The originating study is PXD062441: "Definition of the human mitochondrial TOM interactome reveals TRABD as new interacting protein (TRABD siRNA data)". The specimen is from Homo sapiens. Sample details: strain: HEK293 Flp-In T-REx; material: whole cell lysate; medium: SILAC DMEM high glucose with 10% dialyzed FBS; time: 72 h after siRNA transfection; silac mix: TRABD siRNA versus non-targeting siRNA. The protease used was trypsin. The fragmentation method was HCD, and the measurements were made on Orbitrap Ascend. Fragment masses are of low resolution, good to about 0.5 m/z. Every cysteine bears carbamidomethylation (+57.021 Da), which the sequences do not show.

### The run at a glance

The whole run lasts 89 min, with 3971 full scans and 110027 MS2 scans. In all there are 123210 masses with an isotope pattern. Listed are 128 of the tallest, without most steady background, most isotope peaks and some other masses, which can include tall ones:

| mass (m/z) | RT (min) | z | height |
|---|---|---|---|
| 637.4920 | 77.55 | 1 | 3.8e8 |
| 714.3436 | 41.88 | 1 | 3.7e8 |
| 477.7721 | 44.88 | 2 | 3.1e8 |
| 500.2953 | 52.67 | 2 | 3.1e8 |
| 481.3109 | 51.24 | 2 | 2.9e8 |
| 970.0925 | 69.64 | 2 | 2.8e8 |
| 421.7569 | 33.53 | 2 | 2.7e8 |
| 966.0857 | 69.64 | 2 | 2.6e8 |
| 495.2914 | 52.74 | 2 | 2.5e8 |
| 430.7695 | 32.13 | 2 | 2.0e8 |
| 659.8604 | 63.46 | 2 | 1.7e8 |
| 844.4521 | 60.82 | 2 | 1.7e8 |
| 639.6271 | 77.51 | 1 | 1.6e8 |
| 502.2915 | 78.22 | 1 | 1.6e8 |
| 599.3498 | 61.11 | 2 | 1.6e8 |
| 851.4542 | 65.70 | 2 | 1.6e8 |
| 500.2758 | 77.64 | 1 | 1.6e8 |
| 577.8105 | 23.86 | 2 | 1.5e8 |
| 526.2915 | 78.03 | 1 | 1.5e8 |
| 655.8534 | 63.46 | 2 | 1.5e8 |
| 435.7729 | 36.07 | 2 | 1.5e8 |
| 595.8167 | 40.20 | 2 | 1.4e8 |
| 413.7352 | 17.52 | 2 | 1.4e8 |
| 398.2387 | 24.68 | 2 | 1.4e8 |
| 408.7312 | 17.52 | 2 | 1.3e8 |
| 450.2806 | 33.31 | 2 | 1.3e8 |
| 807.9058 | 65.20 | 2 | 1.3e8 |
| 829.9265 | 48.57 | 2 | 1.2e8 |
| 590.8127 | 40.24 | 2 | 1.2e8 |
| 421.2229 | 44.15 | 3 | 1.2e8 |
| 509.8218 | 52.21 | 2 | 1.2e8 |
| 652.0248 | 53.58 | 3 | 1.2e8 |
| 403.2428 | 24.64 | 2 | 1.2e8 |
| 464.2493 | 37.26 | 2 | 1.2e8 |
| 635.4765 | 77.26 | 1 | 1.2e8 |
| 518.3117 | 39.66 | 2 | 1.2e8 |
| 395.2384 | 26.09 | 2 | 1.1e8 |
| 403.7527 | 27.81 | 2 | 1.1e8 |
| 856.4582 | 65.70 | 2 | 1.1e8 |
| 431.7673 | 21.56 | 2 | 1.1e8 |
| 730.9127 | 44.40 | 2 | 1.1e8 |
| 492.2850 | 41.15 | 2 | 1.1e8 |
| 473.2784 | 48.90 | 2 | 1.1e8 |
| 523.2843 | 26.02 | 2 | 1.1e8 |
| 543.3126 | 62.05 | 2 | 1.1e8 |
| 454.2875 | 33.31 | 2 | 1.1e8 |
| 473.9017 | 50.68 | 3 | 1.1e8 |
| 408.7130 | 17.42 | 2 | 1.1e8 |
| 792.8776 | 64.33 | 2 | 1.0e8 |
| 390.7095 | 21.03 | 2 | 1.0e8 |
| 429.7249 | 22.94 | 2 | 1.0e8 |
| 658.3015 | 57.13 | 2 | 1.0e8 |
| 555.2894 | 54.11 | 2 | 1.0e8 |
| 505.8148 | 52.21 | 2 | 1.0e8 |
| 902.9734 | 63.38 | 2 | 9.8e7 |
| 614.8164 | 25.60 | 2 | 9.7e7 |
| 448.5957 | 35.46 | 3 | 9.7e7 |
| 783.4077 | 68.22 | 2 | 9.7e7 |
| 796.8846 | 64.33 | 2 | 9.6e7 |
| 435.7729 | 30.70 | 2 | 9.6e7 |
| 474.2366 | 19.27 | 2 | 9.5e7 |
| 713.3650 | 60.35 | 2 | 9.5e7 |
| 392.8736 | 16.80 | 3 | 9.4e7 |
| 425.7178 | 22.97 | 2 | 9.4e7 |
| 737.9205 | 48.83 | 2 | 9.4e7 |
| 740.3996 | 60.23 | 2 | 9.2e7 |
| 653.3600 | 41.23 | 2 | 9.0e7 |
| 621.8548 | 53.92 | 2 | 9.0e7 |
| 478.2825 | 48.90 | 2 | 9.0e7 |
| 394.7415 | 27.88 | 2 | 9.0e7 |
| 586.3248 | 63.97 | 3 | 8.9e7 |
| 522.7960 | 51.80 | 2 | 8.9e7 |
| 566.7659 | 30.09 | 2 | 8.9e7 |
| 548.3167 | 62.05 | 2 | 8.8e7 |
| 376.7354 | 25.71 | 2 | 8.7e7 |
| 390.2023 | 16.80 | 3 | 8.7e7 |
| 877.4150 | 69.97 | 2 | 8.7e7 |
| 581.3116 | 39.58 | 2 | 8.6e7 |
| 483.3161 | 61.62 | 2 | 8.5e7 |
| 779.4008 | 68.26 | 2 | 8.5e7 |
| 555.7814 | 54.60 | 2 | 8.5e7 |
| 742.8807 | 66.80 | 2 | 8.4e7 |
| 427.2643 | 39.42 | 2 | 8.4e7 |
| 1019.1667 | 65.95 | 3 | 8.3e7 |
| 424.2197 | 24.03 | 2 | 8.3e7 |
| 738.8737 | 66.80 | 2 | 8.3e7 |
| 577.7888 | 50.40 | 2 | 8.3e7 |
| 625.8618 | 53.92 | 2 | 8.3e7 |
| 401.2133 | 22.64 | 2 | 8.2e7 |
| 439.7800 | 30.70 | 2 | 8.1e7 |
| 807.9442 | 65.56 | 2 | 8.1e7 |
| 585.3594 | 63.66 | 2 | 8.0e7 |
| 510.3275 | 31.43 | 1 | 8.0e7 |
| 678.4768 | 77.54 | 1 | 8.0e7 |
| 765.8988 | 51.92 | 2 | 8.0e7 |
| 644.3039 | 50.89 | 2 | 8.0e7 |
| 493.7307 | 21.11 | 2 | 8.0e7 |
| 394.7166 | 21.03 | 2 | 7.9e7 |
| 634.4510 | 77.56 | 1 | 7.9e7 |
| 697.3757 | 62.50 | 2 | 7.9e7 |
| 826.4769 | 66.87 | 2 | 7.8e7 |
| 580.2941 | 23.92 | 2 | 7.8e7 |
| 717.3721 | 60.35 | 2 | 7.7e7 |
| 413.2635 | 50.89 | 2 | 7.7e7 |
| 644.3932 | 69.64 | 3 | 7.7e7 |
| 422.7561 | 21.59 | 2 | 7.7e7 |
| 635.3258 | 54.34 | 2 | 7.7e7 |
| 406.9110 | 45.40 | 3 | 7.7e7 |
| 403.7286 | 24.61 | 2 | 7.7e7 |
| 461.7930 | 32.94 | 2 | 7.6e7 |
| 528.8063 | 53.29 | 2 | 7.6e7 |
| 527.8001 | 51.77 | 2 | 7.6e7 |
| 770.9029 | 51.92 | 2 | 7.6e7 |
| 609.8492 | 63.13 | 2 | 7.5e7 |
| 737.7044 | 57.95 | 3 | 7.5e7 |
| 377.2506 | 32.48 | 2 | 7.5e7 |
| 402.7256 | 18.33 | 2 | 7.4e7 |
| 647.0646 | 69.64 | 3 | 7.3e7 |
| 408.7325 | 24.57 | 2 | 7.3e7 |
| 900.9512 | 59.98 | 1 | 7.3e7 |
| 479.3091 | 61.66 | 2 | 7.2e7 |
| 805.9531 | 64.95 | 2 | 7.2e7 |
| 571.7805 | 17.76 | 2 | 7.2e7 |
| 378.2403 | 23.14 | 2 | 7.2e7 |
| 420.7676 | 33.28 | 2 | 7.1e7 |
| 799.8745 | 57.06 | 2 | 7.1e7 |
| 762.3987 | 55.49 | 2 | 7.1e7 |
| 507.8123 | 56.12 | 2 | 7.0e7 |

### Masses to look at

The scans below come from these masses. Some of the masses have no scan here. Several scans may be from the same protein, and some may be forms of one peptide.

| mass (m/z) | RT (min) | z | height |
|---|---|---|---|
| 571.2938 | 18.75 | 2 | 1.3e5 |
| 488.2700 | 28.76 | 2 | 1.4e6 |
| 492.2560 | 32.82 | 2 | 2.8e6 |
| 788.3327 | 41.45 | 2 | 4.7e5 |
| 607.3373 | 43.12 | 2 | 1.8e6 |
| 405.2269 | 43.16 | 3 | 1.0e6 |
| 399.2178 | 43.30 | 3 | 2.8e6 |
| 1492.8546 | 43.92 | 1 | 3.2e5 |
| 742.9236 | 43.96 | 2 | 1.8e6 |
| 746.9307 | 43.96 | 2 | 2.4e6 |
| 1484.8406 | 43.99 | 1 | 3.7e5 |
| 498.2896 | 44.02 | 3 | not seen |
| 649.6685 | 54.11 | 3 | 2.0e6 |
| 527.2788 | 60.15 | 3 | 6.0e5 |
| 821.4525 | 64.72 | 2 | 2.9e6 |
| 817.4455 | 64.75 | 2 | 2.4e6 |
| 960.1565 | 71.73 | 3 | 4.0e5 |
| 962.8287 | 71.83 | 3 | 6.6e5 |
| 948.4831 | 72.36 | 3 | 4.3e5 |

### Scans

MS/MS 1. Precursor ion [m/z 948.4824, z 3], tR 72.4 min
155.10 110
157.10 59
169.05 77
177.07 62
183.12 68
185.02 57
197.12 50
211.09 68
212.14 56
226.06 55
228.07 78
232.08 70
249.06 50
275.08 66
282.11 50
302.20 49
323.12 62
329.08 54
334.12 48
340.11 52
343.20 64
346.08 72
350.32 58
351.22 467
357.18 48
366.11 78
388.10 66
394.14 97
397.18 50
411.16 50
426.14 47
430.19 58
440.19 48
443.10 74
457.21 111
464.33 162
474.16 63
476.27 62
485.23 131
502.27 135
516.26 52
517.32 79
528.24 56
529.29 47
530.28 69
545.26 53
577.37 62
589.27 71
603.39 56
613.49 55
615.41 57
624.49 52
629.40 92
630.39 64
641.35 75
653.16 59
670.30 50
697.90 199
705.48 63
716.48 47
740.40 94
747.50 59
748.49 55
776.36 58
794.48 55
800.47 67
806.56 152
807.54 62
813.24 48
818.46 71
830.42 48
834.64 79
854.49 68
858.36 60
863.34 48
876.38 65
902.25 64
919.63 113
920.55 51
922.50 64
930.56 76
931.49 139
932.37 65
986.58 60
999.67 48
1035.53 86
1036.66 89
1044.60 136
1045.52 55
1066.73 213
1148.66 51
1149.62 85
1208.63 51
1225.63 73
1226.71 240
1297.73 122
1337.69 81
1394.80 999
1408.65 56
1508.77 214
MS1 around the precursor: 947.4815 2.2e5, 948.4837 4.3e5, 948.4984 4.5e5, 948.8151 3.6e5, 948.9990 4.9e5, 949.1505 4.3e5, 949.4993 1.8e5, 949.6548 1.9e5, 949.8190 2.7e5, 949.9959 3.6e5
Call: NPNAMLVNLEEPLASTYQDILYQAK(+8.01)
Chance of being right: 90%
Ions assigned:
  155.10 y1
  397.18 b4
  517.32 y4
  528.24 b5
  641.35 b6
  740.40 b7
  854.49 b8
  986.58 y8
  1149.62 y9
  1225.63 b11
  1337.69 y11
  1408.65 y12

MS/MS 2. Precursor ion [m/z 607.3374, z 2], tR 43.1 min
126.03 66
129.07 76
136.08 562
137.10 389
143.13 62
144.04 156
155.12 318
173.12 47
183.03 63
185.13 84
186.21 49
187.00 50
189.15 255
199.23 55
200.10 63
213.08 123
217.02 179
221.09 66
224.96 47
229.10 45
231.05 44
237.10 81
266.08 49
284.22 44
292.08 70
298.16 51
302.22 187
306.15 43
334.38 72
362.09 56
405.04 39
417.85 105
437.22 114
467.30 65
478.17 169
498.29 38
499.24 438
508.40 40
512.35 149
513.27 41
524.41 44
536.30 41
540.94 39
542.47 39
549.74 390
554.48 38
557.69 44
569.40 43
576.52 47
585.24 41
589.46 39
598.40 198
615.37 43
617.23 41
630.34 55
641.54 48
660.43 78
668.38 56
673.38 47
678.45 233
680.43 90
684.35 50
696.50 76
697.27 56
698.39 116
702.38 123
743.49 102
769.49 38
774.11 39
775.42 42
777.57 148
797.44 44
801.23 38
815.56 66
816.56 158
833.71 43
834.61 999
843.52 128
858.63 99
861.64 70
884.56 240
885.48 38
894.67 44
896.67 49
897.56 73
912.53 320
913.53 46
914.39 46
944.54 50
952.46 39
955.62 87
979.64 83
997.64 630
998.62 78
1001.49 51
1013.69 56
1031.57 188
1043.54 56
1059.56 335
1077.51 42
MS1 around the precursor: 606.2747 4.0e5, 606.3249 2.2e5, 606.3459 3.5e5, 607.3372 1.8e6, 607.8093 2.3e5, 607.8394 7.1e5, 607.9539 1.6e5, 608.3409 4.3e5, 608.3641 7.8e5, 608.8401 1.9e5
Call: DTYGVR(+10.01)PLFK(+8.01)
Chance of being right: 99%
Ions assigned:
  136.08 imm(Y)
  155.12 y1
  189.15 a2
  217.02 b2
  284.22 y2-H2O
  302.22 y2
  362.09 b3-H2O
  417.85 y7++
  437.22 b4
  499.24 y8++
  512.35 y4
  513.27 y4 iso1
  536.30 b5
  549.74 y9++
  598.40 precursor-H2O++
  678.45 y5
  684.35 b6-H2O
  702.38 b6
  777.57 y6
  816.56 y7-H2O
  834.61 y7
  884.56 a8
  912.53 b8
  913.53 b8 iso1
  979.64 y8-H2O
  997.64 y8
  998.62 y8 iso1
  1031.57 a9
  1059.56 b9

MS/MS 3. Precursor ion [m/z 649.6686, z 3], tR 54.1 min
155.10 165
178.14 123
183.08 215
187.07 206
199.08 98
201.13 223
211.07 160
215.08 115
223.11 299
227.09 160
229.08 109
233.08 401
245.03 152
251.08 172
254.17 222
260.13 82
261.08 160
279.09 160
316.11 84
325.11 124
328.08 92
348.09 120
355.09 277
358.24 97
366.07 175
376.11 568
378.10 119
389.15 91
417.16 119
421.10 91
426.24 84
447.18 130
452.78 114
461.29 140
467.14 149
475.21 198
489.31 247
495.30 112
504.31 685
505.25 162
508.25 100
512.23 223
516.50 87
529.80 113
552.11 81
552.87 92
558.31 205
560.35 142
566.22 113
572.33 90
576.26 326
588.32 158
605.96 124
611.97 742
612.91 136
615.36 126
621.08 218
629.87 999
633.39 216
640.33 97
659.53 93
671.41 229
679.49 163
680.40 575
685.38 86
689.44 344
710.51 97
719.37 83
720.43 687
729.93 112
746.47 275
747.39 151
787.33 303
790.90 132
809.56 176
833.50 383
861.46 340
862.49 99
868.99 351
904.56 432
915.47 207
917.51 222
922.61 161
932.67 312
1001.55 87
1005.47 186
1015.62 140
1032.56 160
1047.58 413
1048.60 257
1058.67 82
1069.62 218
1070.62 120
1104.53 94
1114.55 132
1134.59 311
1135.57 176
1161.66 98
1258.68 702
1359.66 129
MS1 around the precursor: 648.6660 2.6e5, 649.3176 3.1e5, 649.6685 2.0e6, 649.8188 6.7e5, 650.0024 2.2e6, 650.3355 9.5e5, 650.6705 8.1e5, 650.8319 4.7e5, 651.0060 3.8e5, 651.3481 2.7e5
Call: LPYDVTPEQALAHEEVK(+8.01)
Chance of being right: 99%
Ions assigned:
  155.10 y1
  254.17 y2
  452.78 y8++
  461.29 a4
  489.31 b4
  495.30 y4-NH3
  512.23 y4
  560.35 a5
  588.32 b5
  629.87 y11++
  671.41 b6-H2O or y12-H2O++
  680.40 y12++
  689.44 b6
  720.43 y6
  729.93 y13++
  787.33 y14++
  833.50 y7
  868.99 y15++
  904.56 y8
  915.47 b8
  917.51 y16++
  1032.56 y9
  1114.55 b10
  1161.66 y10
  1258.68 y11
  1359.66 y12

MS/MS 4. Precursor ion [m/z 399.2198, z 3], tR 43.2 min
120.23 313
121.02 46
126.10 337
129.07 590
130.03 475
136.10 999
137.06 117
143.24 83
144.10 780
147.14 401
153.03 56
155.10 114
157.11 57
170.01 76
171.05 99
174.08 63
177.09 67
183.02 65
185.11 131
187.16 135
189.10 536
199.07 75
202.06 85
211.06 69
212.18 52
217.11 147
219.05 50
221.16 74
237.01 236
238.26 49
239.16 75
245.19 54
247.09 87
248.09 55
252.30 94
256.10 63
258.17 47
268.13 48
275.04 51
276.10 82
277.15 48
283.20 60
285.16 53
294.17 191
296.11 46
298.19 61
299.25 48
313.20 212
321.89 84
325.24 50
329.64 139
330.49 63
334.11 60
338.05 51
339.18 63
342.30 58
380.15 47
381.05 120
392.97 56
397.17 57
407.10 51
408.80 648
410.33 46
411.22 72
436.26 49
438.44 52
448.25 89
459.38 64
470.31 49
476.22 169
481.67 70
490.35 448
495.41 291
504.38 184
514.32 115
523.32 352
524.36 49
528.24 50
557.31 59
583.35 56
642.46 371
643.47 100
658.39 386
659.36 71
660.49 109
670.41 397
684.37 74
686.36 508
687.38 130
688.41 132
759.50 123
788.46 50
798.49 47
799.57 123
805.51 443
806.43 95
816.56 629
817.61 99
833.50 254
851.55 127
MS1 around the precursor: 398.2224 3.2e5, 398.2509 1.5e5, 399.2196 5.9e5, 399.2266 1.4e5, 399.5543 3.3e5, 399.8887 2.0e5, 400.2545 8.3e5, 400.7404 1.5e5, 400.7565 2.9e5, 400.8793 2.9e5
Compared with scan 2, the neutral mass is about 18.02 Da lighter. Recurring here: scan 2's b2. Moved by the same mass, divided by the ion's charge: that scan's y5 to 660.49, y6 to 759.50, y7 to 816.56, y7++ to 408.80, y8++ to 490.35.
Call: DTYGVRPLFK
Chance of being right: 99%
Ions assigned:
  120.23 imm(F)
  129.07 y1-H2O
  136.10 imm(Y)
  147.14 y1
  189.10 a2
  199.07 b2-H2O
  217.11 b2
  294.17 y2
  380.15 b3
  408.80 y7++
  490.35 y8++
  504.38 y4
  660.49 y5
  759.50 y6
  816.56 y7
  817.61 y7 iso1

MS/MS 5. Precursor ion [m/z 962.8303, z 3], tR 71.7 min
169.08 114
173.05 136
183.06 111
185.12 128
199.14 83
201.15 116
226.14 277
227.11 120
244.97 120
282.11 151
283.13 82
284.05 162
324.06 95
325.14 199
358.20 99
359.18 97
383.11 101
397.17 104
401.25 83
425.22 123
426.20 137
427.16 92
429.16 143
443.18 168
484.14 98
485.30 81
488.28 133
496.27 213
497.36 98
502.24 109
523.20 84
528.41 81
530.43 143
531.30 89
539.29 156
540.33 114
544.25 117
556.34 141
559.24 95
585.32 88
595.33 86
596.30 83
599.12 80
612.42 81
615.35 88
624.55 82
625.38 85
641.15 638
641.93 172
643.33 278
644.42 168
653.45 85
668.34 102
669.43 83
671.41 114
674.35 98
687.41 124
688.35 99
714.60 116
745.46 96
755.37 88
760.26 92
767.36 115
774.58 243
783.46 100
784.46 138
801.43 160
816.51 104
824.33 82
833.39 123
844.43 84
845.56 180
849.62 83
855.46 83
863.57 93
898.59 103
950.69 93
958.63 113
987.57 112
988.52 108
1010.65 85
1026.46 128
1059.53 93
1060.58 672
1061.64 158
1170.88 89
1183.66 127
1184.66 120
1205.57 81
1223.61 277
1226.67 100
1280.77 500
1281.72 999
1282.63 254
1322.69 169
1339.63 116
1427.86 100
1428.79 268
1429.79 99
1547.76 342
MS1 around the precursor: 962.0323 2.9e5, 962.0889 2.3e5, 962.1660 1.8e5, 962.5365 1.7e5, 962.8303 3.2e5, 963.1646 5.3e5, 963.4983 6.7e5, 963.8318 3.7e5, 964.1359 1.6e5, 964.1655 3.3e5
Call: TVLELMNPEAQLPQVYPFAADLYQK(+8.01)
Chance of being right: 99%
Ions assigned:
  183.06 b2-H2O
  201.15 b2
  283.13 y2
  425.22 b4-H2O
  443.18 b4
  556.34 b5
  559.24 y4
  612.42 y10++
  674.35 y5
  687.41 b6
  745.46 y6
  774.58 y13++
  801.43 b7
  816.51 y7
  1060.58 y9
  1061.64 y9 iso1
  1205.57 y10-H2O
  1223.61 y10
  1226.67 b11
  1322.69 y11
  1339.63 b12
  1547.76 y13

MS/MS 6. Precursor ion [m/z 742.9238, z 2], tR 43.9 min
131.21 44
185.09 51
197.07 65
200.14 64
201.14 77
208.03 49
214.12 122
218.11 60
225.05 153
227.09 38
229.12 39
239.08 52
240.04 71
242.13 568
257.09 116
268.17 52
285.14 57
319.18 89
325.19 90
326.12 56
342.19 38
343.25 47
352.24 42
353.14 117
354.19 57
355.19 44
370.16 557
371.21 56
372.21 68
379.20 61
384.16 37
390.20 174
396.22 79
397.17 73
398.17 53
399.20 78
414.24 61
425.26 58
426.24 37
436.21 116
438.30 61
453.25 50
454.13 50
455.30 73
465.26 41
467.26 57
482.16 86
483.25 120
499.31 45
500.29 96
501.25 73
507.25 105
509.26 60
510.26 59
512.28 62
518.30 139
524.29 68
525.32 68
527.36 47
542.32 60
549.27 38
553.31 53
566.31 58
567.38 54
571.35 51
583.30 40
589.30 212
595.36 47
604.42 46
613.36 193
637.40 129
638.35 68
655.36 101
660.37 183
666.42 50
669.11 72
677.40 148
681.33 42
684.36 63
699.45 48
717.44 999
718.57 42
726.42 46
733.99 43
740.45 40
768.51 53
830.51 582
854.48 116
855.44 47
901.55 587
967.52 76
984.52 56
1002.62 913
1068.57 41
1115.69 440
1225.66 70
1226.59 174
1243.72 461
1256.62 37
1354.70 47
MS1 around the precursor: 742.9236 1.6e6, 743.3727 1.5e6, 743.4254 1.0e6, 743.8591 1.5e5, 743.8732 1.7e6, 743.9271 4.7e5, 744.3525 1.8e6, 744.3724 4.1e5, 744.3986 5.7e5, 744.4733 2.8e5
Call: IQQLTALGAAQATAK
Chance of being right: 99%
Ions assigned:
  200.14 y2-H2O
  201.14 y2-NH3
  214.12 a2
  218.11 y2
  225.05 b2-NH3
  242.13 b2
  319.18 y3
  342.19 a3
  352.24 b3-H2O
  353.14 b3-NH3
  370.16 b3
  371.21 b3 iso1
  372.21 y4-H2O
  390.20 y4
  455.30 a4
  465.26 b4-H2O
  483.25 b4
  500.29 y5-H2O
  518.30 y5
  566.31 b5-H2O
  571.35 y6-H2O
  589.30 y6
  613.36 y13-H2O++
  637.40 b6-H2O
  655.36 b6
  660.37 y7
  677.40 y14-H2O++
  699.45 y8-H2O
  717.44 y8
  718.57 y8 iso1
  740.45 a7
  768.51 b7
  830.51 y9
  901.55 y10
  967.52 b10
  984.52 y11-H2O
  1002.62 y11
  1115.69 y12
  1225.66 y13-H2O
  1226.59 y13-NH3
  1243.72 y13
  1354.70 y14-NH3

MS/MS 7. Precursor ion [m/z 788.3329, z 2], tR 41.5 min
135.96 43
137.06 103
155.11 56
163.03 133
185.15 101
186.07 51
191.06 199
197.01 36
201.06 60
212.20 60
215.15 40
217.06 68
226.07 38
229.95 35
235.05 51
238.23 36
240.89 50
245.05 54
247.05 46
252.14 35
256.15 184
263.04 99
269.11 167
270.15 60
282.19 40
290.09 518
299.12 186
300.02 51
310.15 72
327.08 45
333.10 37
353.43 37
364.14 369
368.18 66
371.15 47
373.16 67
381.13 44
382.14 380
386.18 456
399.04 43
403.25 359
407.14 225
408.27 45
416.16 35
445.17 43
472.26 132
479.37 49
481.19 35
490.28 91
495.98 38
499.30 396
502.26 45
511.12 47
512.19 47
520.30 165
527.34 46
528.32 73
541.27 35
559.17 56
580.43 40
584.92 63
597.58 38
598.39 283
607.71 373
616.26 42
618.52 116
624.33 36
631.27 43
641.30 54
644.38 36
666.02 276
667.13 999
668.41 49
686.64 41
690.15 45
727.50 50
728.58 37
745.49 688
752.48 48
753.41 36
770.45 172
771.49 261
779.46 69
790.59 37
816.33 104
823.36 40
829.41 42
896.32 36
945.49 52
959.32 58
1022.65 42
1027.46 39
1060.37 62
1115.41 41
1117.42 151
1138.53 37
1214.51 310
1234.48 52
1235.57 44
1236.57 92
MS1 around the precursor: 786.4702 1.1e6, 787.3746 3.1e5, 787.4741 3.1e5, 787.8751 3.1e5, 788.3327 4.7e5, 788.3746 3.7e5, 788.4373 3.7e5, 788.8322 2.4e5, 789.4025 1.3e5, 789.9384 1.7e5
Call: FDVPGDENAEMDAR(+10.01)
Chance of being right: 85%
Alternatives: FDVPGDEANEMDAR(+10.01) (prob. 5%)
Ions assigned (top candidate):
  185.15 y1
  235.05 a2
  238.23 y2-H2O
  245.05 b2-H2O
  256.15 y2
  263.04 b2
  371.15 y3
  502.26 y4
  607.71 y11++
  816.33 y7
  1060.37 y9
  1117.42 y10
  1214.51 y11

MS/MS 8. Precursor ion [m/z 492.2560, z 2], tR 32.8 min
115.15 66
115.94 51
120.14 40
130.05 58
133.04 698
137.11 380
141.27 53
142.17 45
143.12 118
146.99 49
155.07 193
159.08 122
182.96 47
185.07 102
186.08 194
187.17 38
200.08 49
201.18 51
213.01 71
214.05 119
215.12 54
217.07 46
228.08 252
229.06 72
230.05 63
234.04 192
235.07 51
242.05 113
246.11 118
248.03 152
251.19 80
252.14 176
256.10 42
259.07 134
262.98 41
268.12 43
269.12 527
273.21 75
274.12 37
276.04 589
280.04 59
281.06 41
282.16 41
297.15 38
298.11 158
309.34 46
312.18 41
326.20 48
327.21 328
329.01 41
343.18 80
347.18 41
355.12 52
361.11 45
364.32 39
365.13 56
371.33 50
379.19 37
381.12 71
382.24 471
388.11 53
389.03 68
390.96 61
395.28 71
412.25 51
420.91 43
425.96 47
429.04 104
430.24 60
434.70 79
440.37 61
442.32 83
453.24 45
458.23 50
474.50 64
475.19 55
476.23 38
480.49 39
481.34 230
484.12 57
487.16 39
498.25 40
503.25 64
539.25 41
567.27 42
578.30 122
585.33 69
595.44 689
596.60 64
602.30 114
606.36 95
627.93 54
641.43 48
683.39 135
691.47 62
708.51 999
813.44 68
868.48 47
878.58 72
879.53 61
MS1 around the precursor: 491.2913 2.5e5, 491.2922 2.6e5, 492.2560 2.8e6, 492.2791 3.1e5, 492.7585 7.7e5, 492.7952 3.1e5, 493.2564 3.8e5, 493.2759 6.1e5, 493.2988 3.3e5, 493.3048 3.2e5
Call: DCLNVLNK(+8.01)
Chance of being right: 99%
Ions assigned:
  137.11 y1-H2O
  155.07 y1
  248.03 a2
  251.19 y2-H2O
  252.14 y2-NH3
  259.07 b2-NH3
  269.12 y2
  276.04 b2
  298.11 y5++
  361.11 a3
  382.24 y3
  481.34 y4
  503.25 b4
  578.30 y5-NH3
  585.33 b5-NH3
  595.44 y5
  596.60 y5 iso1
  602.30 b5
  708.51 y6
  868.48 y7

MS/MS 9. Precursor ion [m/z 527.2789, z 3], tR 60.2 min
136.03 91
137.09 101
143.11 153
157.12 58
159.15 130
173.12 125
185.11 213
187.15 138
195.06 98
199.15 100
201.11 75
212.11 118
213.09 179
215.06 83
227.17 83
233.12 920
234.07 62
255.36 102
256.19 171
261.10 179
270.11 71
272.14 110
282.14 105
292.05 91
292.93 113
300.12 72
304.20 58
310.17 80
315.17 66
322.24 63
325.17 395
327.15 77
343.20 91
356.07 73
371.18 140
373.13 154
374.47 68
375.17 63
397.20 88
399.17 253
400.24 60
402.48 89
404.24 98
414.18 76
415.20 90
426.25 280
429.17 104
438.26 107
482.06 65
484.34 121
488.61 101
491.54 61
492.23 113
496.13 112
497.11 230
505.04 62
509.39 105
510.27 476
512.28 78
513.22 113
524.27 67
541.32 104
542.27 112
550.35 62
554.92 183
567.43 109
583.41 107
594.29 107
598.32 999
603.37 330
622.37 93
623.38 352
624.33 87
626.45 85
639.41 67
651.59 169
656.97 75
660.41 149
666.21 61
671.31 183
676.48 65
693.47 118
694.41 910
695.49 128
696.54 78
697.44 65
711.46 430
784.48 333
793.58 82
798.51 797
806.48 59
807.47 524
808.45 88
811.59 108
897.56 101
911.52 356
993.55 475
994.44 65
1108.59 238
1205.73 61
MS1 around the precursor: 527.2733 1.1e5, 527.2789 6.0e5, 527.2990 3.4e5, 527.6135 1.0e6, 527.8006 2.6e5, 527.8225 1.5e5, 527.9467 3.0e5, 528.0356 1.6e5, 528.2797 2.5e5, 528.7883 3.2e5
Call: FINPDWIALHTSR(+10.01)
Chance of being right: 99%
Ions assigned:
  159.15 imm(W)
  185.11 y1
  187.15 y3++
  233.12 a2
  261.10 b2
  272.14 y2
  373.13 y3
  375.17 b3
  404.24 y7++
  492.23 y4-H2O
  510.27 y4
  554.92 y9++
  603.37 y10++
  623.38 y5
  624.33 y5 iso1
  660.41 y11++
  676.48 y6-H2O
  694.41 y6
  695.49 y6 iso1
  807.47 y7
  808.45 y7 iso1
  993.55 y8
  994.44 y8 iso1
  1108.59 y9
  1205.73 y10

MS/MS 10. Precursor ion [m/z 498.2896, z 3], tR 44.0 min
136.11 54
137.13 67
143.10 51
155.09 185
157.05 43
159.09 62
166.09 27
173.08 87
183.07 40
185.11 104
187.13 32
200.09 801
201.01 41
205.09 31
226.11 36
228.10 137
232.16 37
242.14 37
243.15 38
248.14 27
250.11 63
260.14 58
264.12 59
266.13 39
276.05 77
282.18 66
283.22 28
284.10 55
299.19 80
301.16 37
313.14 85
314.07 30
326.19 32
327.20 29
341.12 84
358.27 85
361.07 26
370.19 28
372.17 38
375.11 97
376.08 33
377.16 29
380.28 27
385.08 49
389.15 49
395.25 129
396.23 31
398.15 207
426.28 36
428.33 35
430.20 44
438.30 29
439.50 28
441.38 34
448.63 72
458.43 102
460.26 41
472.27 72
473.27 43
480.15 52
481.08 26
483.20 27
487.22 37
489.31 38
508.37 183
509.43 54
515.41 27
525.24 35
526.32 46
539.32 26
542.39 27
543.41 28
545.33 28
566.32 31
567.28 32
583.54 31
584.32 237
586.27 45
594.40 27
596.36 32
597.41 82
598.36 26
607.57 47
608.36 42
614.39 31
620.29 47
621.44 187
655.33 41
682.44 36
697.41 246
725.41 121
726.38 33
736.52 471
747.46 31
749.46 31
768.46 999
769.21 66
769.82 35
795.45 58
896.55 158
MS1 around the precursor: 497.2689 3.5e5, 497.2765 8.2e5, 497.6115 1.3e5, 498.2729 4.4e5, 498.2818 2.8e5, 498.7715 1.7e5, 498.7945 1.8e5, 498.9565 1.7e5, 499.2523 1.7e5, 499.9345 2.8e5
Against scan 6, the neutral mass is about 8.01 Da heavier. Shared peaks include scan 6's b2, b3, b4, b6 and b7. Moved by the same mass: scan 6's y2 to 226.11, y4 to 398.15, y5 to 526.32, y6 to 597.41, y8 to 725.41.
Call: IQQLTALGAAQATAK(+8.01)
Chance of being right: 99%
Ions assigned:
  155.09 y1
  200.09 y4++
  226.11 y2
  242.14 b2
  370.19 b3
  380.28 y4-H2O
  398.15 y4
  483.20 b4
  508.37 y5-H2O
  509.43 y5-H2O iso1
  526.32 y5
  584.32 b5
  597.41 y6
  598.36 y6 iso1
  655.33 b6
  725.41 y8
  726.38 y8 iso1
  768.46 b7
  896.55 b9

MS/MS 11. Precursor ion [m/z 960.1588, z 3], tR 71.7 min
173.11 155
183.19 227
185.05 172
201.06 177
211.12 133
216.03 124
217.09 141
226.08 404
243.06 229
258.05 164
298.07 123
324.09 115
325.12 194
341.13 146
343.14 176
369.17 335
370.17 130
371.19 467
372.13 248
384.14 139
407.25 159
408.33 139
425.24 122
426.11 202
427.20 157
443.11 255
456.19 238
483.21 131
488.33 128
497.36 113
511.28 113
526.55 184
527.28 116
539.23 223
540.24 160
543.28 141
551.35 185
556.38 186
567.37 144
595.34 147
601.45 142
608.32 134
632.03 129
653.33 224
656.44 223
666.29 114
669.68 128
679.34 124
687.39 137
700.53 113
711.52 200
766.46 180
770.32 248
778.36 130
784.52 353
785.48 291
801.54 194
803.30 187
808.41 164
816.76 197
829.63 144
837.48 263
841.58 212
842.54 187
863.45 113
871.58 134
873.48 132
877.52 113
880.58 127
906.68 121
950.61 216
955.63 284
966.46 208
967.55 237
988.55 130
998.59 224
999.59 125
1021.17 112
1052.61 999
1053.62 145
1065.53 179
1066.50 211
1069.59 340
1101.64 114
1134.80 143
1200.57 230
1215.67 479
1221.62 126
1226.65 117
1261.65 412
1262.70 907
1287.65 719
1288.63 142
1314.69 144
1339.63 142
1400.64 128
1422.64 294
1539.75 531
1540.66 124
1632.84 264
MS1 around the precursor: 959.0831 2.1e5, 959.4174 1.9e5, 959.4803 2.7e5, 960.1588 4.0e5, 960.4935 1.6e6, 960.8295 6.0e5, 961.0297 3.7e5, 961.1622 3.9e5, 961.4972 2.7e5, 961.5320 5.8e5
Relative to scan 5, this peptide measures about 8.01 Da lighter. The peaks in common include scan 5's b2, b4, b5, b6, b7 and b11. Moved by the same mass: that scan's y4 to 551.35, y5 to 666.29, y7 to 808.41, y9 to 1052.61, y10 to 1215.67.
Call: TVLELMNPEAQLPQVYPFAADLYQK
Chance of being right: 99%
Ions assigned:
  173.11 a2
  183.19 b2-H2O
  201.06 b2
  369.17 y6++
  425.24 b4-H2O
  443.11 b4
  551.35 y4
  556.38 b5
  666.29 y5
  687.39 b6
  770.32 y13++
  784.52 b7-NH3
  801.54 b7
  808.41 y7
  880.58 b8-H2O
  955.63 y8
  1052.61 y9
  1053.62 y9 iso1
  1215.67 y10
  1226.65 b11
  1314.69 y11
  1339.63 b12 or y23++
  1539.75 y13
  1540.66 y13 iso1

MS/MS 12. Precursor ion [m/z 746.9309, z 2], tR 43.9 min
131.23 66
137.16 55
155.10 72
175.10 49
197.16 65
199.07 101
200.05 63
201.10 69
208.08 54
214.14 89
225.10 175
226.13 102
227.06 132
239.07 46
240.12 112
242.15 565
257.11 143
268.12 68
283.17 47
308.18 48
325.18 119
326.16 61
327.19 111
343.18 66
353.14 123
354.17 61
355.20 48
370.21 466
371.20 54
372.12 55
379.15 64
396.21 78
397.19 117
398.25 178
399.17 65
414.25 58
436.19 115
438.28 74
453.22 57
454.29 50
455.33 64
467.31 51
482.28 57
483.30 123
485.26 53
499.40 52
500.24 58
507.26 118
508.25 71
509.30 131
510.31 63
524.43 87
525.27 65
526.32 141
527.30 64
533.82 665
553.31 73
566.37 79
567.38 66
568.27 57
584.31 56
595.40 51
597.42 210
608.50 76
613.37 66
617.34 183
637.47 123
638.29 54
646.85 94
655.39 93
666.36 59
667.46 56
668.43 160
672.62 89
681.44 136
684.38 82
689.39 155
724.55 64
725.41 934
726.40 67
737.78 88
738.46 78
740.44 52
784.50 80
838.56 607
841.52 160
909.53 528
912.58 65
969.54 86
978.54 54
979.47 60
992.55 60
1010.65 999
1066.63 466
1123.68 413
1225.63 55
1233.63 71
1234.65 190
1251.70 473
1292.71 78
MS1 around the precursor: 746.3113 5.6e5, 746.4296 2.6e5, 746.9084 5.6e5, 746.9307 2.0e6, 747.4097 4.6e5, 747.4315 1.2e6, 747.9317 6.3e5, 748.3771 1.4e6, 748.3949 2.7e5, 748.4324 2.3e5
The same neutral mass as scan 10, in a different charge state and at about the same time. The peaks in common include scan 10's b5, b6, y1, y2, y4, y5, y6 and y8.
Call: IQQLTALGAAQATAK(+8.01)
Chance of being right: 99%
Ions assigned:
  137.16 y1-H2O
  155.10 y1
  208.08 y2-H2O
  214.14 a2
  225.10 b2-NH3
  226.13 y2
  242.15 b2
  327.19 y3
  353.14 b3-NH3
  370.21 b3
  371.20 b3 iso1
  398.25 y4
  399.17 y4 iso1
  483.30 b4
  509.30 y5-NH3
  526.32 y5
  527.30 y5 iso1
  566.37 b5-H2O
  584.31 b5
  597.42 y6
  617.34 y13-H2O++
  637.47 b6-H2O
  655.39 b6
  668.43 y7
  681.44 y14-H2O++
  725.41 y8
  726.40 y8 iso1
  737.78 precursor-H2O++
  740.44 a7
  838.56 y9
  909.53 y10
  992.55 y11-H2O
  1010.65 y11
  1123.68 y12
  1233.63 y13-H2O
  1234.65 y13-NH3
  1251.70 y13

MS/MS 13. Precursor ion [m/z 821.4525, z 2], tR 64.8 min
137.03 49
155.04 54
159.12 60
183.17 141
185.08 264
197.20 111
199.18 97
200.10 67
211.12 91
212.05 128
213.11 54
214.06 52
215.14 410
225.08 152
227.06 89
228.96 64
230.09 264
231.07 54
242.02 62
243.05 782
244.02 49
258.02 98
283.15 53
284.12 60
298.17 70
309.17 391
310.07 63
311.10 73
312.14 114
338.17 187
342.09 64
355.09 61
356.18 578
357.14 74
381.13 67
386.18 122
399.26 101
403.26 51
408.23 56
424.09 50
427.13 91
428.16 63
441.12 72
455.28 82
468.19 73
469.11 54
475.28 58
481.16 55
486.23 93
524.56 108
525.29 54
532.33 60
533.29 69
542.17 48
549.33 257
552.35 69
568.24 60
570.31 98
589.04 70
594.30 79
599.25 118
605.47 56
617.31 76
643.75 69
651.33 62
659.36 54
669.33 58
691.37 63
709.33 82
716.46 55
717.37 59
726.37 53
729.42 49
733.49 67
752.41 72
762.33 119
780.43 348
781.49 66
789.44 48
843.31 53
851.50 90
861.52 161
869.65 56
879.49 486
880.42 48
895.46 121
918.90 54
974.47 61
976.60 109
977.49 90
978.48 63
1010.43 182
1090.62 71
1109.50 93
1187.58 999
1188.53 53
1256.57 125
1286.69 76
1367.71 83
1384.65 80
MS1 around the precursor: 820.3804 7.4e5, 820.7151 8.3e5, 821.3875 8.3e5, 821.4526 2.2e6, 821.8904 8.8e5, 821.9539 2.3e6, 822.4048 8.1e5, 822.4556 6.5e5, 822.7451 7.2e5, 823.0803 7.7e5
Call: ELLVPLTSSMYVPGK(+8.01)
Chance of being right: 99%
Ions assigned:
  137.03 y1-H2O
  155.04 y1
  212.05 y2
  215.14 a2
  225.08 b2-H2O
  243.05 b2
  309.17 y3
  338.17 b3-H2O
  356.18 b3
  357.14 b3 iso1
  386.18 y7-H2O++
  408.23 y4
  455.28 b4
  552.35 b5
  594.30 y11++
  789.44 y7
  977.49 y9
  978.48 y9 iso1
  1090.62 y10
  1187.58 y11
  1188.53 y11 iso1
  1286.69 y12

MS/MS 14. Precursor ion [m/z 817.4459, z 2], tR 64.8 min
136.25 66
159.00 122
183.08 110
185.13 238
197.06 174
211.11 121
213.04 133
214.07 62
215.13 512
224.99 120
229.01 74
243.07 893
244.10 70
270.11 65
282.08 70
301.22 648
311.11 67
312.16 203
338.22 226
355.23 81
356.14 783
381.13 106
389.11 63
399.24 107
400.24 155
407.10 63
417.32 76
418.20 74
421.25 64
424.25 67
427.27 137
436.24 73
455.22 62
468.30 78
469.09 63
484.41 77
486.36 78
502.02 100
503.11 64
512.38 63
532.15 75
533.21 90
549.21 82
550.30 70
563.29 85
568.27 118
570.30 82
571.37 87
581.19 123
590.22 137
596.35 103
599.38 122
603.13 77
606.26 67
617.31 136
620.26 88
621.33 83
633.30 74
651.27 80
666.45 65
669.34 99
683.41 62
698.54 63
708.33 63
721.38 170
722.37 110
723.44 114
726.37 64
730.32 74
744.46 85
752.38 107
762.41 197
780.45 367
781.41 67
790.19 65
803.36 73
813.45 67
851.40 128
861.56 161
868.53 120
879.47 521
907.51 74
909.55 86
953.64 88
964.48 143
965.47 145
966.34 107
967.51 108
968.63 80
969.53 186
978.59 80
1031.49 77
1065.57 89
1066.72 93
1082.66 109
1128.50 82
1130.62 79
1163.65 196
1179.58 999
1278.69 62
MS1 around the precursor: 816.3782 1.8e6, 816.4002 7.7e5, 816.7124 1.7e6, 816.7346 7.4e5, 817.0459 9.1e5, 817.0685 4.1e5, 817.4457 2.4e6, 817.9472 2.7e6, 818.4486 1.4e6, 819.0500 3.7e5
Compared with scan 13, the neutral mass is about 8.01 Da lighter. Shared peaks include scan 13's b2, b3 and b4. Shifted by that mass: that scan's y3 to 301.22, y4 to 400.24, y9 to 969.53, y10 to 1082.66, y11 to 1179.58.
Call: ELLVPLTSSMYVPGK
Chance of being right: 99%
Ions assigned:
  215.13 a2
  243.07 b2
  301.22 y3
  338.22 b3-H2O
  356.14 b3
  400.24 y4
  427.27 a4
  455.22 b4
  563.29 y5
  590.22 y11++
  851.40 y8-NH3
  868.53 y8
  969.53 y9
  1082.66 y10
  1179.58 y11
  1278.69 y12

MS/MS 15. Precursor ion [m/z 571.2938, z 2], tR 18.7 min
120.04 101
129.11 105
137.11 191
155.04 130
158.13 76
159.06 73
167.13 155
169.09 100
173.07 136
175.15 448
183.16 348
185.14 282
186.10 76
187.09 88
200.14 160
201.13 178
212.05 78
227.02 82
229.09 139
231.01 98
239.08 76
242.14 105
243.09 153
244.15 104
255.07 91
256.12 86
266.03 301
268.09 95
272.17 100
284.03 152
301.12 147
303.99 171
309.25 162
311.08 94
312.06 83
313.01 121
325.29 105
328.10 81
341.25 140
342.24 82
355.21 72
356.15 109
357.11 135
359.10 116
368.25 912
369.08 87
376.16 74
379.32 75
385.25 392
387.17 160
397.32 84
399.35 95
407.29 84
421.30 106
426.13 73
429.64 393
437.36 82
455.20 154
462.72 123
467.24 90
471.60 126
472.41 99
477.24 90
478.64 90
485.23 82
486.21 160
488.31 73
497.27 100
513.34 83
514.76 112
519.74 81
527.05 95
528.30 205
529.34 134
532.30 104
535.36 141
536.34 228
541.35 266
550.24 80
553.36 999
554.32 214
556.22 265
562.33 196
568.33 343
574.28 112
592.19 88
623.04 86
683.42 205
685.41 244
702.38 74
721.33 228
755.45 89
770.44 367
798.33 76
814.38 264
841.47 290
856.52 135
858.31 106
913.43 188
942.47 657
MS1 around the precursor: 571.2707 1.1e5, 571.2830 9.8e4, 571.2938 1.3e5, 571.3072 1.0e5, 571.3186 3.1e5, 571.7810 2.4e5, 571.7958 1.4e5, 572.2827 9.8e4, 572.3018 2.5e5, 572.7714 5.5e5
Call: AQTASDAGVGVR(+10.01)
Chance of being right: 99%
Ions assigned:
  167.13 y1-H2O
  183.16 b2-NH3
  185.14 y1
  200.14 b2
  301.12 b3
  341.25 y3
  355.21 b4-NH3
  497.27 y5
  556.22 b6-H2O
  562.33 precursor-H2O++
  568.33 y6
  574.28 b6
  683.42 y7
  702.38 b8
  770.44 y8
  841.47 y9
  858.31 b10
  942.47 y10

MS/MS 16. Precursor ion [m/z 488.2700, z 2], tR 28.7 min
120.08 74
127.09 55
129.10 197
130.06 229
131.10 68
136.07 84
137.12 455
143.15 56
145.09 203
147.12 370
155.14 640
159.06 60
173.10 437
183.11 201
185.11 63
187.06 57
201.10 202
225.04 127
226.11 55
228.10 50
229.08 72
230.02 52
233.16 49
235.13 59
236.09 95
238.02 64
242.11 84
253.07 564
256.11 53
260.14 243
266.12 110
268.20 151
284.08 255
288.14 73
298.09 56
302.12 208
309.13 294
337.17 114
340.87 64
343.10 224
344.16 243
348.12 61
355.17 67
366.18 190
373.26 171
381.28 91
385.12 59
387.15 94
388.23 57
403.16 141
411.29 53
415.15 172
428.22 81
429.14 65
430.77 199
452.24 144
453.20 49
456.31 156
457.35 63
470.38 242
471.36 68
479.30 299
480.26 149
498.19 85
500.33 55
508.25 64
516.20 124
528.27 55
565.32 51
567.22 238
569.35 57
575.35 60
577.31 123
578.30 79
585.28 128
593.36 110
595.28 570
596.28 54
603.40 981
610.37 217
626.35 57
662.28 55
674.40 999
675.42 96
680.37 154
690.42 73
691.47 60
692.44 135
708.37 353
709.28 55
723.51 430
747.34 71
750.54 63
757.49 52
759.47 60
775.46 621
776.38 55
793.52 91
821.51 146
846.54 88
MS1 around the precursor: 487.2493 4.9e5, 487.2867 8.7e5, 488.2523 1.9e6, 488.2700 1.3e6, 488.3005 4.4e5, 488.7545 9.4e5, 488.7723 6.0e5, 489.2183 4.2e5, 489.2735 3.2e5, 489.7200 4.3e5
Call: DHINDIIK(+8.01)
Chance of being right: 99%
Ions assigned:
  137.12 y1-H2O
  155.14 y1
  225.04 a2
  235.13 b2-H2O
  253.07 b2
  268.20 y2
  348.12 b3-H2O
  366.18 b3
  381.28 y3
  430.77 y7++
  577.31 b5-H2O
  593.36 y5-NH3
  595.28 b5
  596.28 b5 iso1
  610.37 y5
  680.37 a6
  690.42 b6-H2O
  708.37 b6
  709.28 b6 iso1
  723.51 y6
  821.51 b7

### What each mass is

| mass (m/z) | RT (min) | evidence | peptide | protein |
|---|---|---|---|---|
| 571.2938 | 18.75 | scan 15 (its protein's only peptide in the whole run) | AQTASDAGVGVR(+10.01) | DICER1 (rests on one peptide) |
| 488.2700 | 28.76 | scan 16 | DHINDIIK(+8.01) | IQGAP1 |
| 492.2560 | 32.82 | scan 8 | DCLNVLNK(+8.01) | PFDN5 |
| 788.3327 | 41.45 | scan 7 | FDVPGDENAEMDAR(+10.01) | IQGAP1 |
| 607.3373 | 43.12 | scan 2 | DTYGVR(+10.01)PLFK(+8.01) | ASNS |
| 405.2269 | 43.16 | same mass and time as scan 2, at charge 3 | DTYGVR(+10.01)PLFK(+8.01) | ASNS |
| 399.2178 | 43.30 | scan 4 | DTYGVRPLFK | ASNS |
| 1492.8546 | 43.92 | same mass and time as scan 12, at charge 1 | IQQLTALGAAQATAK(+8.01) | PFDN5 |
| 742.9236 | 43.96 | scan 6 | IQQLTALGAAQATAK | PFDN5 |
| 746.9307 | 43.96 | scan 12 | IQQLTALGAAQATAK(+8.01) | PFDN5 |
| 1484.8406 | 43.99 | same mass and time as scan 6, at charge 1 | IQQLTALGAAQATAK | PFDN5 |
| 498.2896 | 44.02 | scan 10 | IQQLTALGAAQATAK(+8.01) | PFDN5 |
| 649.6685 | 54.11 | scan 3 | LPYDVTPEQALAHEEVK(+8.01) | IQGAP1 |
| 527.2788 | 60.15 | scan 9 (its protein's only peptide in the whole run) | FINPDWIALHTSR(+10.01) | ALG6 (rests on one peptide) |
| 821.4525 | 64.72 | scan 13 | ELLVPLTSSMYVPGK(+8.01) | PFDN5 |
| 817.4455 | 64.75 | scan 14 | ELLVPLTSSMYVPGK | PFDN5 |
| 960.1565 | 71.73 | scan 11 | TVLELMNPEAQLPQVYPFAADLYQK | IQGAP1 |
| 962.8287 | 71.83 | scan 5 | TVLELMNPEAQLPQVYPFAADLYQK(+8.01) | IQGAP1 |
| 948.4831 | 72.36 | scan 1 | NPNAMLVNLEEPLASTYQDILYQAK(+8.01) | IQGAP1 |

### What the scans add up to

- Scans 1, 3, 5, 7, 11 and 16: 5 peptides of Ras GTPase-activating-like protein IQGAP1 (IQGAP1, P46940). These scans cover residues 242-266, 407-431, 834-841, 1112-1128 and 1369-1382 of its 1657 residues.
- Scans 6, 8, 10, 12, 13 and 14: 3 peptides of Prefoldin subunit 5 (PFDN5, Q99471). These scans cover residues 48-55, 61-75 and 139-153 of its 154 residues.